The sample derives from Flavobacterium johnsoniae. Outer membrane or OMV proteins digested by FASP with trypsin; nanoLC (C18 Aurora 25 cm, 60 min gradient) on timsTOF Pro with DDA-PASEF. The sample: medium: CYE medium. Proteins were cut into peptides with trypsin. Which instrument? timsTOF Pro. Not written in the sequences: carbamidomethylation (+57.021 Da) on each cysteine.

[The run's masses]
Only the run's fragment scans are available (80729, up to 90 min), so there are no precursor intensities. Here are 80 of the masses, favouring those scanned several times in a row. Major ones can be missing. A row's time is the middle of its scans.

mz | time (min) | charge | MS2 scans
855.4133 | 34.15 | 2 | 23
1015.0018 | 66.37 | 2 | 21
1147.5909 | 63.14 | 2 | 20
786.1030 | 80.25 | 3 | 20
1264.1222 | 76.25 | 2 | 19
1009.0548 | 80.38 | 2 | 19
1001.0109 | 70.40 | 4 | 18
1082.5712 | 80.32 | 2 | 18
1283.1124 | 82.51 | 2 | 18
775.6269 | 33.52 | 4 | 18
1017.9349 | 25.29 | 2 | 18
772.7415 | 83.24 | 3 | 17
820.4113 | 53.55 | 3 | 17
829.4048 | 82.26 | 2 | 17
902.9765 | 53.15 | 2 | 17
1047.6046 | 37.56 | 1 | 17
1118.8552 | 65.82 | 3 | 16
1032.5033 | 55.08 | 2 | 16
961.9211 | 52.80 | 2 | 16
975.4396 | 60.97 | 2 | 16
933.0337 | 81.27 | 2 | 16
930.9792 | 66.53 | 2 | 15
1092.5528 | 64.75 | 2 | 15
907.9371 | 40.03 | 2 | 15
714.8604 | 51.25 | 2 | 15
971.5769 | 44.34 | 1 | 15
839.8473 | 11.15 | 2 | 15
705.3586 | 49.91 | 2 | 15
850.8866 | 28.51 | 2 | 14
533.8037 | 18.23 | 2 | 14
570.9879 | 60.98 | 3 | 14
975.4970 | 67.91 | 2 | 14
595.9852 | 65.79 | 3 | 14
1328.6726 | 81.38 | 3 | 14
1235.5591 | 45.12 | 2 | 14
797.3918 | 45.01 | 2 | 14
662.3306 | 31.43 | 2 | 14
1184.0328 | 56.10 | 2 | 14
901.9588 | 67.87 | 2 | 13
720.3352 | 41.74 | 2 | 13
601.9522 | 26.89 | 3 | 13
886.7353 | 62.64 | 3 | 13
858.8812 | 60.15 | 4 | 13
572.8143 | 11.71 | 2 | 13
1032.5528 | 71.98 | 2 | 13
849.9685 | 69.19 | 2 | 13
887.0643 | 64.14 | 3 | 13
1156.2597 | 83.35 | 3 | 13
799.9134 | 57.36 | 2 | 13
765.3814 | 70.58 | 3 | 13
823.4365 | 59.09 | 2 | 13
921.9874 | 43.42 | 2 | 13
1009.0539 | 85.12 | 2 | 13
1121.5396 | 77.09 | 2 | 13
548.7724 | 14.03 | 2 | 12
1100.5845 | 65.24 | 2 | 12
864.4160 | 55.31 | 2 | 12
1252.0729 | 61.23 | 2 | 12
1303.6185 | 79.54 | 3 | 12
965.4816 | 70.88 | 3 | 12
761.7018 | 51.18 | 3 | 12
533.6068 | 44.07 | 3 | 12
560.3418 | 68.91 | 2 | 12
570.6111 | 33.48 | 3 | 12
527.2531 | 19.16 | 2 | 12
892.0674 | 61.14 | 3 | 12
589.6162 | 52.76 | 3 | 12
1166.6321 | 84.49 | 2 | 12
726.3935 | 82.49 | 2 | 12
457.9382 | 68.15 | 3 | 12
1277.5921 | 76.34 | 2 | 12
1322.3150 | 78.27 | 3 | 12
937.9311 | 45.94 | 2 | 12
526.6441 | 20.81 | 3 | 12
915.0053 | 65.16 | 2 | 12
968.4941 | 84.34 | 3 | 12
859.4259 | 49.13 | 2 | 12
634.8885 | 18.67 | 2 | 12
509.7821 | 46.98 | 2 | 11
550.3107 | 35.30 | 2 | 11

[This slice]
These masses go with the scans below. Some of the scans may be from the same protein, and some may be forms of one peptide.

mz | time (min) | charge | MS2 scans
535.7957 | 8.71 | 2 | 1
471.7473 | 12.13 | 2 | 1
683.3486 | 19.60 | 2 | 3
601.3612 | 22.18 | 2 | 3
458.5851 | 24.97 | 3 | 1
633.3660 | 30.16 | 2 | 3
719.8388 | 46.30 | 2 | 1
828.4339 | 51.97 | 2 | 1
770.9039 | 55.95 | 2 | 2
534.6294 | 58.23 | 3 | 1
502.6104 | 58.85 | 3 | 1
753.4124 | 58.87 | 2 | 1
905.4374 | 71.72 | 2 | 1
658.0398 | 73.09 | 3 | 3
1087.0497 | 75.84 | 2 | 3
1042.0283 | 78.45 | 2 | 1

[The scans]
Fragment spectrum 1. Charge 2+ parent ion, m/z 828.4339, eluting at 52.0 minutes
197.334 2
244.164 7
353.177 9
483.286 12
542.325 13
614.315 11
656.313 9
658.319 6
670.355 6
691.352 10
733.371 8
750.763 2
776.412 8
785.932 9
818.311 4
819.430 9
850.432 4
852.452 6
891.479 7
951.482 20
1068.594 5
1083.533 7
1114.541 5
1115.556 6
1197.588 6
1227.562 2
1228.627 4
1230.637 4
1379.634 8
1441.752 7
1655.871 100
Top candidate: SKNVLYTTYDNLPK (fairly high)
Source protein: Transcription-repair-coupling factor (mfd, A5FKM8)
Annotation: 244.164 (y2); 850.432 (y7); 951.482 (y8); 1114.541 (y9); 614.315 (y10^2); 542.325 (b5); 776.412 (y13-17^2); 819.430 (precursor-18^2); 1655.871 (precursor)

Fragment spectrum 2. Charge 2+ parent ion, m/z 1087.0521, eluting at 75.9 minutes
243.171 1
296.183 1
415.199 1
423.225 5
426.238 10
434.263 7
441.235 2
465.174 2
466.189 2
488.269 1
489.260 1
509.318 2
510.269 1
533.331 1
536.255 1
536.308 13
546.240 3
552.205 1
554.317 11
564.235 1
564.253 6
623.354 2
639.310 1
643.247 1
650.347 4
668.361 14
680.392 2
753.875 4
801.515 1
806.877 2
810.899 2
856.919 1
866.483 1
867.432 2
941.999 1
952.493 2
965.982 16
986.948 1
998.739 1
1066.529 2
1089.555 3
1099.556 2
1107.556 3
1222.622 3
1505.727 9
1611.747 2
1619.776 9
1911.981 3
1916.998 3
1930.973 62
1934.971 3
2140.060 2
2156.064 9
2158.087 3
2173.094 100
Top candidate: EIPTINPDANGNAWFVSSIK (fairly high)
Source protein: Membrane protein YfhO (Fjoh_2424, A5FH64)
Annotation: 434.263 (y4); 533.331 (y5); 680.392 (y6); 866.483 (y7); 1222.622 (y11); 1505.727 (y14); 1619.776 (y15); 1930.973 (y18); 965.982 (y18^2); 441.235 (b4); 554.317 (b5); 668.361 (b6); 243.171 (y2-17); 423.225 (b4-18); 536.308 (b5-18); 650.347 (b6-18); 2173.094 (precursor); 426.238 (PTIN internal)

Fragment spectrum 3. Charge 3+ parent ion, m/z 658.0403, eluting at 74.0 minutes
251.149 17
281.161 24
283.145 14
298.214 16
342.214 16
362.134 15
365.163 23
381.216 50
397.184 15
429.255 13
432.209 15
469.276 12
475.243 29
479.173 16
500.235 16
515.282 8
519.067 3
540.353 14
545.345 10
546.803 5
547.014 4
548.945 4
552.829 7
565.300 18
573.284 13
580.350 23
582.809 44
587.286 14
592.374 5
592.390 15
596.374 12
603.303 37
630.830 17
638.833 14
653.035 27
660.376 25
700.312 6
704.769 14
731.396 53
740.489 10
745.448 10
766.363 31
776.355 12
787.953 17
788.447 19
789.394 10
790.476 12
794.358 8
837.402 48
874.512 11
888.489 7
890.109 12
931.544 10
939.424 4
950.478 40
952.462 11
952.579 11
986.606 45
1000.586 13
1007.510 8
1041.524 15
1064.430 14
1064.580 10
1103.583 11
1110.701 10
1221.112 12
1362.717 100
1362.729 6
Top candidate: QVAVLVPTTILAYQHYR (high)
Source protein: Transcription-repair-coupling factor (mfd, A5FKM8)
Annotation: 475.243 (y3); 603.303 (y4); 766.363 (y5); 837.402 (y6); 950.478 (y7); 582.809 (y9^2); 1362.717 (y11); 731.396 (y12^2); 787.953 (y13^2); 281.161 (b3-18); 381.216 (b4-17); 592.374 (b6-18); 790.476 (b8-18); 298.214 (ILA internal)

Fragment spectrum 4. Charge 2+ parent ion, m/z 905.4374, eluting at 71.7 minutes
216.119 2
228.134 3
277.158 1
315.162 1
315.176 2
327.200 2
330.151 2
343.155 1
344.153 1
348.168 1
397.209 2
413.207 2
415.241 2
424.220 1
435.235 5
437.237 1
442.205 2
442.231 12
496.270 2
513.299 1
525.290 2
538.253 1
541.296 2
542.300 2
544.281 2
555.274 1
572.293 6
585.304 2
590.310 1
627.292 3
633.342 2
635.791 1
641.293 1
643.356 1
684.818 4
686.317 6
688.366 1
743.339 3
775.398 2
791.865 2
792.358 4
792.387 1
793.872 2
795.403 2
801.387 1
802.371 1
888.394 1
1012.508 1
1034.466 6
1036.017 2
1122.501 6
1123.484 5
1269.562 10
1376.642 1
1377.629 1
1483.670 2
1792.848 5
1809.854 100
Top candidate: GGIVDVFSFSNDHPYR (high)
Source protein: Transcription-repair-coupling factor (mfd, A5FKM8)
Annotation: 435.235 (y3); 572.293 (y4); 888.394 (y7); 1122.501 (y9); 1269.562 (y10); 684.818 (y11^2); 1483.670 (y12); 791.865 (y13^2); 228.134 (b3); 327.200 (b4); 442.231 (b5); 541.296 (b6); 688.366 (b7); 775.398 (b8); 424.220 (b5-18); 513.299 (a6); 1809.854 (precursor)

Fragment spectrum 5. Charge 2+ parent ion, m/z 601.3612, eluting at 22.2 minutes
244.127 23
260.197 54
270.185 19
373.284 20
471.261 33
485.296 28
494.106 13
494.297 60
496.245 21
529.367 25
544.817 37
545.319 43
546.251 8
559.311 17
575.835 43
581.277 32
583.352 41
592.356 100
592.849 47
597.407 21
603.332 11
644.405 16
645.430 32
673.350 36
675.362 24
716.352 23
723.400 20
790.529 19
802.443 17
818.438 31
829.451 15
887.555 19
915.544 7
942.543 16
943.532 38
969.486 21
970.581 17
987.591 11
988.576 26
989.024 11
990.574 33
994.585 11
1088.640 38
Top candidate: LTTDKNGVIIK (high)
Source protein: Phage shock protein C (PspC) family protein (SAMN05444388_103178, A0A1M5KR65)
Annotation: 260.197 (y2); 373.284 (y3); 529.367 (y5); 987.591 (y9); 494.297 (y9^2); 1088.640 (y10); 544.817 (y10^2); 559.311 (b5); 673.350 (b6); 829.451 (b8); 942.543 (b9); 970.581 (y9-17); 485.296 (y9-18^2); 592.356 (precursor-18^2); 592.849 (precursor-17^2); 270.185 (GVI internal); 545.319 (y10^2 isotope)

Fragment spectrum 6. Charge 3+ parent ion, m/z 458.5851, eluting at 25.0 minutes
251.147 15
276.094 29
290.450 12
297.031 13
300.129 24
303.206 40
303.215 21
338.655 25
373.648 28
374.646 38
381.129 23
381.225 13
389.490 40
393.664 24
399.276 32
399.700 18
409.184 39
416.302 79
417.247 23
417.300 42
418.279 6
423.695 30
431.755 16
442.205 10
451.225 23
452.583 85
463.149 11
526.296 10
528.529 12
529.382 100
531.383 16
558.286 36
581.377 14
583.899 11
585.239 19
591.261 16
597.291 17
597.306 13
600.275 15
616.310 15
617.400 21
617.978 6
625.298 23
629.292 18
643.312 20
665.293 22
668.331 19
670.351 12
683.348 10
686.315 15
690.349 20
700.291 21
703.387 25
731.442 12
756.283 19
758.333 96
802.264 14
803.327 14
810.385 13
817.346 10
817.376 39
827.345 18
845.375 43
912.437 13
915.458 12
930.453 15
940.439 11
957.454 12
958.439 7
Top candidate: NNAPVFSDLKLR (low)
Source protein: SusC/RagA family protein (BKM63_16455, A0A1J7BP64), if the peptide is right
Annotation: 416.302 (y3); 529.382 (y4); 731.442 (y6); 300.129 (b3); 643.312 (b6); 845.375 (b8); 399.276 (y3-17); 625.298 (b6-18); 940.439 (b9-18); 817.376 (a8); 452.583 (precursor-18^3)

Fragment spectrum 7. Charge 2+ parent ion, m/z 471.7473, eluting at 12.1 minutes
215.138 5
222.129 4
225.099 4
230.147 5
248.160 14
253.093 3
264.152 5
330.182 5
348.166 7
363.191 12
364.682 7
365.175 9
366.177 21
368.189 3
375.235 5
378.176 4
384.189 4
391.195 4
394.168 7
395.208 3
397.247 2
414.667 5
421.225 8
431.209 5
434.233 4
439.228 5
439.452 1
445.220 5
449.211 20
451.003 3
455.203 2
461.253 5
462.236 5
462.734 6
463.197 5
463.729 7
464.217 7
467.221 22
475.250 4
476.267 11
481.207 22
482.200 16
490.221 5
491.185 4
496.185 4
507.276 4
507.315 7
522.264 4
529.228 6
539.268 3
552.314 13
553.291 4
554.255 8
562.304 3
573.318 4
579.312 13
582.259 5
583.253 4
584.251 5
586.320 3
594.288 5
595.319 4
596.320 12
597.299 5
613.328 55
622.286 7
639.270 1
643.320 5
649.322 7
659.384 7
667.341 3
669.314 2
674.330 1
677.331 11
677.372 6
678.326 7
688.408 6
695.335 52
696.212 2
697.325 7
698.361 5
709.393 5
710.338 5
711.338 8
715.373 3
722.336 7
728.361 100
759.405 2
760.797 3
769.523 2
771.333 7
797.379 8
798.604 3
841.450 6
Top candidate: TLDHLDTK (high)
Source protein: Membrane protein YfhO (Fjoh_2424, A5FH64)
Annotation: 248.160 (y2); 363.191 (y3); 476.267 (y4); 613.328 (y5); 728.361 (y6); 364.682 (y6^2); 841.450 (y7); 421.225 (y7^2); 215.138 (b2); 467.221 (b4); 695.335 (b6); 348.166 (b6^2); 230.147 (y2-18); 595.319 (y5-18); 710.338 (y6-18); 711.338 (y6-17); 449.211 (b4-18); 562.304 (b5-18); 677.331 (b6-18); 439.228 (a4); 667.341 (a6); 225.099 (DH-28 internal); 253.093 (DH internal); 366.177 (LDH internal); 481.207 (DHLD internal)

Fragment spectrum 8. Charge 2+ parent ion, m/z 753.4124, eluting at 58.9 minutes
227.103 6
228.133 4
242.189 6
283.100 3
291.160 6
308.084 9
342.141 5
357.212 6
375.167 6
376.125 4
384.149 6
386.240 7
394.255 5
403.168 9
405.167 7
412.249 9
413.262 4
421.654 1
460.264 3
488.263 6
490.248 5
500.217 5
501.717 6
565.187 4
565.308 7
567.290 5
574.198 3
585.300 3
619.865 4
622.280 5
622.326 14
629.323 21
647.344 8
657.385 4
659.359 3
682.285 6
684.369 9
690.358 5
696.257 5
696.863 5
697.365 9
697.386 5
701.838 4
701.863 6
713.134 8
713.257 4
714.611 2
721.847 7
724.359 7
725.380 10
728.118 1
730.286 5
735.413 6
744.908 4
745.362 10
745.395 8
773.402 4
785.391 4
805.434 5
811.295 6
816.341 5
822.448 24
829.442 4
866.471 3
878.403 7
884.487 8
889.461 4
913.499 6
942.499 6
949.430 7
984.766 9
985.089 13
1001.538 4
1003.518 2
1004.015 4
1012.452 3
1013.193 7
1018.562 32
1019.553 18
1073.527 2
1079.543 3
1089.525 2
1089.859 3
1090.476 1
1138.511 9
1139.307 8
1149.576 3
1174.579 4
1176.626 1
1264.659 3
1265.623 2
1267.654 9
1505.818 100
Top candidate: LKDMPVSIGYLNR (high)
Source protein: Transcription-repair-coupling factor (mfd, A5FKM8)
Annotation: 565.308 (y4); 622.326 (y5); 735.413 (y6); 822.448 (y7); 1018.562 (y9); 1264.659 (y11); 696.863 (y12^2); 242.189 (b2); 357.212 (b3); 488.263 (b4); 585.300 (b5); 684.369 (b6); 884.487 (b8); 805.434 (y7-17); 1001.538 (y9-17); 567.290 (b5-18); 866.471 (b8-18); 744.908 (precursor-17^2); 1505.818 (precursor); 375.167 (KDM internal)

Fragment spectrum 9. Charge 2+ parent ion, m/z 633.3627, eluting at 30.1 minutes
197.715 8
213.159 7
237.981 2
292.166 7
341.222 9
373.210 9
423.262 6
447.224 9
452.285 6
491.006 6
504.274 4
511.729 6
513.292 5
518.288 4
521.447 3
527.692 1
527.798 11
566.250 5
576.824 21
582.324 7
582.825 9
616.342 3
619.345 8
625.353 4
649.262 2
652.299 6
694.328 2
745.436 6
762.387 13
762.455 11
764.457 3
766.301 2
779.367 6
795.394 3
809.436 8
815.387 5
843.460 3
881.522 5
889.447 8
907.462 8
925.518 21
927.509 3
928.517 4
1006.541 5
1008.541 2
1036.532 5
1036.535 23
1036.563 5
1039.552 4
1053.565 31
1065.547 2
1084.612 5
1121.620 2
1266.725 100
Top candidate: LVQYKPNYIK (high)
Source protein: Membrane protein YfhO (Fjoh_2424, A5FH64)
Annotation: 423.262 (y3); 762.455 (y6); 925.518 (y7); 1053.565 (y8); 576.824 (y9^2); 213.159 (b2); 341.222 (b3); 504.274 (b4); 843.460 (b7); 1006.541 (b8); 745.436 (y6-17); 373.210 (y6-17^2); 1036.535 (y8-17)

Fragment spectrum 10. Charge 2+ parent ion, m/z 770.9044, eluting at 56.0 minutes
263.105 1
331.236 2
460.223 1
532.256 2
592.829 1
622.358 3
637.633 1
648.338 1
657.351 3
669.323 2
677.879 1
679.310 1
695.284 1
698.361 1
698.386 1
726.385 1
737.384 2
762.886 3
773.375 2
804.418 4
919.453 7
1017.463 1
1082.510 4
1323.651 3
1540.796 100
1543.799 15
Top candidate: RMQQLFDYQIAK (high)
Source protein: Membrane protein YfhO (Fjoh_2424, A5FH64)
Annotation: 331.236 (y3); 622.358 (y5); 737.384 (y6); 657.351 (b5); 804.418 (b6); 919.453 (b7); 460.223 (b7^2); 1082.510 (b8); 1323.651 (b10); 1540.796 (precursor)

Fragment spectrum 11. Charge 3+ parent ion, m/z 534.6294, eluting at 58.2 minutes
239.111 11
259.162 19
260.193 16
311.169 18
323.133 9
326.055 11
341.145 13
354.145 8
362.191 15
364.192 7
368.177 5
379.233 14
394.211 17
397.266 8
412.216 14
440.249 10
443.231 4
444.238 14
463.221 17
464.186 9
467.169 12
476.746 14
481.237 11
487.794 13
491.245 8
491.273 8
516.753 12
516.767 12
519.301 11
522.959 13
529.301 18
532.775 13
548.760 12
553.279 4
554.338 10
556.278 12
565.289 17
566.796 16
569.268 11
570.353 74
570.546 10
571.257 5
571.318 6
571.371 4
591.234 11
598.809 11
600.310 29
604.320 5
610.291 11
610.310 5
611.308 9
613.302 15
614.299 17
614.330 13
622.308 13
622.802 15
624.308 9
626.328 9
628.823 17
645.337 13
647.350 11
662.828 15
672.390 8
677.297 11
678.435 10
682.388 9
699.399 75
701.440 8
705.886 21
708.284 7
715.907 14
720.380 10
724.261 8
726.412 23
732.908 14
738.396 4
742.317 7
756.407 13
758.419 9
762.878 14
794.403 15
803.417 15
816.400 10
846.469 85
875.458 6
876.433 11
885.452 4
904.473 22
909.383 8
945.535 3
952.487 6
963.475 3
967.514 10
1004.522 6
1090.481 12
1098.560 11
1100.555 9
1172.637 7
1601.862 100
Top candidate: HTIEFKFEPNVIK (high)
Source protein: Membrane protein YfhO (Fjoh_2424, A5FH64)
Annotation: 260.193 (y2); 570.353 (y5); 699.399 (y6); 846.469 (y7); 487.794 (y8^2); 682.388 (y11^2); 732.908 (y12^2); 239.111 (b2); 481.237 (b4); 756.407 (b6); 516.767 (b8^2); 565.289 (b9^2); 622.308 (b10^2); 463.221 (b4-18); 610.291 (b5-18); 738.396 (b6-18); 885.452 (b7-18); 443.231 (b7-18^2); 556.278 (b9-18^2); 613.302 (b10-18^2); 662.828 (b11-18^2); 1601.862 (precursor); 311.169 (PNV internal); 323.133 (EPN-18 internal); 341.145 (EPN internal)

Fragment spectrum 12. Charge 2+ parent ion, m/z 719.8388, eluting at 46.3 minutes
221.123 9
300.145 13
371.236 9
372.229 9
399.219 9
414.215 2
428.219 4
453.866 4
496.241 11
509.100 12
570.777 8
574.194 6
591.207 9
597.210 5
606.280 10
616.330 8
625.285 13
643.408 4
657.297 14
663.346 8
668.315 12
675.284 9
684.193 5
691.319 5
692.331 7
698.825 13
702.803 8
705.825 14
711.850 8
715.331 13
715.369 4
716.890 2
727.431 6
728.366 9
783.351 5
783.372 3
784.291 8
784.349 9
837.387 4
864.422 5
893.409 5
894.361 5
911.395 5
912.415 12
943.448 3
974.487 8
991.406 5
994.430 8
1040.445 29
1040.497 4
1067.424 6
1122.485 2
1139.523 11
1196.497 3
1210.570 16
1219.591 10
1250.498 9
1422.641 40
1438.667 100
Top candidate: DIAVEQASESFDK (high)
Source protein: SusC-like TonB-dependent receptor (Fjoh_3337, A5FEL8)
Annotation: 496.241 (y4); 625.285 (y5); 783.351 (y7); 911.395 (y8); 1040.445 (y9); 1139.523 (y10); 1210.570 (y11); 399.219 (b4); 943.448 (b9); 893.409 (y8-18); 1122.485 (y10-17); 1438.667 (precursor)

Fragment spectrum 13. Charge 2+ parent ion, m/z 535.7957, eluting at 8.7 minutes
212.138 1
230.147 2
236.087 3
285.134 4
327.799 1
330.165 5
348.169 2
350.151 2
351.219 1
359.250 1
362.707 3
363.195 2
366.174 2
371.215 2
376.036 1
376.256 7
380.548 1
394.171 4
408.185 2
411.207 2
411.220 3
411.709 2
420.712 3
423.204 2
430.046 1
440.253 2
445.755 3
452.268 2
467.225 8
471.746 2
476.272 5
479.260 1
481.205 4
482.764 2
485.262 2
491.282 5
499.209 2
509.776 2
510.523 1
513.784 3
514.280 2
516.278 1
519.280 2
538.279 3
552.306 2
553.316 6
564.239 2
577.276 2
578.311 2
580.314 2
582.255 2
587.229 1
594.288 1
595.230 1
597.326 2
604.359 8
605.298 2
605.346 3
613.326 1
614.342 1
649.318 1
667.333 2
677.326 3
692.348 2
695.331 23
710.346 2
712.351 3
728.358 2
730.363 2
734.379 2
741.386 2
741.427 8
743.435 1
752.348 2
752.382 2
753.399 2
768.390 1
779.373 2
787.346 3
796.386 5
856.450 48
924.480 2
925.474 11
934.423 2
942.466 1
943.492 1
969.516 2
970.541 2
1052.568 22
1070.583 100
Relative to scan 7, this peptide measures about 128.10 Da heavier. The peaks in common include scan 7's b4, b6 and b6^2. Moved by the same mass: scan 7's y2 to 376.256 (y3 here), y3 to 491.282 (y4 here), y4 to 604.359 (y5 here), y5 to 741.427 (y6 here), y6 to 856.450 (y7 here).
Top candidate: TLDHLDTKK (high)
Source protein: Membrane protein YfhO (Fjoh_2424, A5FH64)
Annotation: 376.256 (y3); 491.282 (y4); 604.359 (y5); 741.427 (y6); 371.215 (y6^2); 856.450 (y7); 330.165 (b3); 467.225 (b4); 580.314 (b5); 695.331 (b6); 348.169 (b6^2); 796.386 (b7); 924.480 (b8); 362.707 (y6-17^2); 476.272 (y8-18^2); 677.326 (b6-18); 768.390 (a7); 1070.583 (precursor); 366.174 (LDH internal); 479.260 (LDHL internal); 481.205 (DHLD internal)

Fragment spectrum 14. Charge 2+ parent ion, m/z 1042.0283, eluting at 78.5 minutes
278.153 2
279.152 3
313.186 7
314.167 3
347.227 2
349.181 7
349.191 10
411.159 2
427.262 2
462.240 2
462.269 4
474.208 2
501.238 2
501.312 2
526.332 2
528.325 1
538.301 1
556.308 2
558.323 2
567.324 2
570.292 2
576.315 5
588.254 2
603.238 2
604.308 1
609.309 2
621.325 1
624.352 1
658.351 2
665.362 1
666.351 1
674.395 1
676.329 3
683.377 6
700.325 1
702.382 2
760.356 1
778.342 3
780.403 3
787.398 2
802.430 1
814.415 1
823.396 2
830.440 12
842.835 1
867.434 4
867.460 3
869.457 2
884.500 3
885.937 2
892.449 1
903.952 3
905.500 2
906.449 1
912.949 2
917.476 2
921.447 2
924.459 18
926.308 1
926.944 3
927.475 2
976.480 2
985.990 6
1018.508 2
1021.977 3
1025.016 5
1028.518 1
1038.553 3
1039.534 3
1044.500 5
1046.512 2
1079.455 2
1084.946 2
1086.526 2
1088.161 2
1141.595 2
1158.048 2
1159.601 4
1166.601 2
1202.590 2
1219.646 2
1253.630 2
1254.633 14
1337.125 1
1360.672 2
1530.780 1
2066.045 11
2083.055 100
Top candidate: IQALEQFSELGSGFNIAMK (high)
Source protein: Transcription-repair-coupling factor (mfd, A5FKM8)
Annotation: 278.153 (y2); 349.191 (y3); 462.269 (y4); 576.315 (y5); 780.403 (y7); 867.434 (y8); 924.459 (y9); 1166.601 (y11); 1253.630 (y12); 885.937 (y16^2); 921.447 (y17^2); 313.186 (b3); 683.377 (b6); 830.440 (b7); 917.476 (b8); 1046.512 (b9); 1159.601 (b10); 1360.672 (b13); 906.449 (y9-18); 912.949 (y17-17^2); 976.480 (y18-18^2); 665.362 (b6-18); 666.351 (b6-17); 1028.518 (b9-18); 1141.595 (b10-18); 2083.055 (precursor)

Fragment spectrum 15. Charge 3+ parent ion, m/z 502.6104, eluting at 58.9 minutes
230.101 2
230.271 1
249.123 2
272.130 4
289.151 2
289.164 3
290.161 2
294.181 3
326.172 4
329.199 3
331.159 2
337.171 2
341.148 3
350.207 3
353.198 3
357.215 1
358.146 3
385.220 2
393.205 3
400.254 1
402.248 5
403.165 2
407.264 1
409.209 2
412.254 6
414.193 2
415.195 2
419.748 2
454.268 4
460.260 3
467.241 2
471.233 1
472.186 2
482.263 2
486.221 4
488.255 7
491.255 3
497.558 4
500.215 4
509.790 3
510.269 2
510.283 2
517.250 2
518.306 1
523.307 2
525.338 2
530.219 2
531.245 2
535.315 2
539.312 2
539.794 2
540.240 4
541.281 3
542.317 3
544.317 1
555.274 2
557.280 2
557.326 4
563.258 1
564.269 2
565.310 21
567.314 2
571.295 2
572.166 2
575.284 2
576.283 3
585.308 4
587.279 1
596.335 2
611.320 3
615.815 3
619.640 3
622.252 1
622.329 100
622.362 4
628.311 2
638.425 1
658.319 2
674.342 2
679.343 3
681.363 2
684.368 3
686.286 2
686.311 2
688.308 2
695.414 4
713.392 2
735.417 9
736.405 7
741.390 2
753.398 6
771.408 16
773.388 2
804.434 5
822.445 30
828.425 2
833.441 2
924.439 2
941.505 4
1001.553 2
Same neutral mass as scan 8, at another charge and at about the same time. Shared peaks include that scan's b3, b4, b5, y4, y5, y6 and y7.
Top candidate: LKDMPVSIGYLNR (high)
Source protein: Transcription-repair-coupling factor (mfd, A5FKM8)
Annotation: 289.164 (y2); 402.248 (y3); 565.310 (y4); 622.329 (y5); 735.417 (y6); 822.445 (y7); 509.790 (y9^2); 357.215 (b3); 488.255 (b4); 585.308 (b5); 771.408 (b7); 941.505 (b9); 385.220 (y3-17); 804.434 (y7-18); 1001.553 (y9-17); 471.233 (b4-17); 753.398 (b7-18); 460.260 (a4); 454.268 (PVSIG internal)

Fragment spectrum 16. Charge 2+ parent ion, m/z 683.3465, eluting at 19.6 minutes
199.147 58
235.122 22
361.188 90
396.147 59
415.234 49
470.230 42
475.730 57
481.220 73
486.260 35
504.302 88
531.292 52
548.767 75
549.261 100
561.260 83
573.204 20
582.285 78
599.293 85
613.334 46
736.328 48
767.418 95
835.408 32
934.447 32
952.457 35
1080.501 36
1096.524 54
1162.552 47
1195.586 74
Top candidate: VAVFNVHEHEGK (high)
Source protein: Membrane protein YfhO (Fjoh_2424, A5FH64)
Annotation: 470.230 (y4); 736.328 (y6); 835.408 (y7); 1096.524 (y9); 548.767 (y9^2); 1195.586 (y10); 531.292 (b5); 767.418 (b7); 1162.552 (b10); 613.334 (b6-17); 361.188 (VFN internal)

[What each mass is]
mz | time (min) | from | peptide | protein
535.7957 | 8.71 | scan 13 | TLDHLDTKK | Membrane protein YfhO (A5FH64)
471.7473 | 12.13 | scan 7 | TLDHLDTK | Membrane protein YfhO (A5FH64)
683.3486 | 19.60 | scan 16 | VAVFNVHEHEGK | Membrane protein YfhO (A5FH64)
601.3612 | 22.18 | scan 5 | LTTDKNGVIIK | Phage shock protein C (PspC) family protein (A0A1M5KR65)
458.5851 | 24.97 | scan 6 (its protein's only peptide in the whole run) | NNAPVFSDLKLR (uncertain) | SusC/RagA family protein (A0A1J7BP64), if the peptide is right (rests on one peptide)
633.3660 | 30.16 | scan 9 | LVQYKPNYIK | Membrane protein YfhO (A5FH64)
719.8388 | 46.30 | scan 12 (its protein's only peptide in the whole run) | DIAVEQASESFDK | SusC-like TonB-dependent receptor (A5FEL8) (rests on one peptide)
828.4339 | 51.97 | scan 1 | SKNVLYTTYDNLPK | mfd
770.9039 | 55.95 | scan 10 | RMQQLFDYQIAK | Membrane protein YfhO (A5FH64)
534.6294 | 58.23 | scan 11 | HTIEFKFEPNVIK | Membrane protein YfhO (A5FH64)
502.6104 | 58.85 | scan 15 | LKDMPVSIGYLNR | mfd
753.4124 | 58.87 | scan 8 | LKDMPVSIGYLNR | mfd
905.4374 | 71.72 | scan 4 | GGIVDVFSFSNDHPYR | mfd
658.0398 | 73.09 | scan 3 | QVAVLVPTTILAYQHYR | mfd
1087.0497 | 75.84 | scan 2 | EIPTINPDANGNAWFVSSIK | Membrane protein YfhO (A5FH64)
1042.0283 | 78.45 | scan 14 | IQALEQFSELGSGFNIAMK | mfd

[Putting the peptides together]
- Scans 1, 3, 4, 8, 14 and 15: 5 peptides of Transcription-repair-coupling factor (mfd, A5FKM8). These scans cover residues 2-15, 182-197, 612-628, 634-646 and 891-909 of its 1121 residues.
- Scans 2, 7, 9, 10, 11, 13 and 16: 7 peptides of Membrane protein YfhO (Fjoh_2424, A5FH64). These scans cover residues 606-617, 640-659, 670-690, 708-717 and 767-779 of its 812 residues.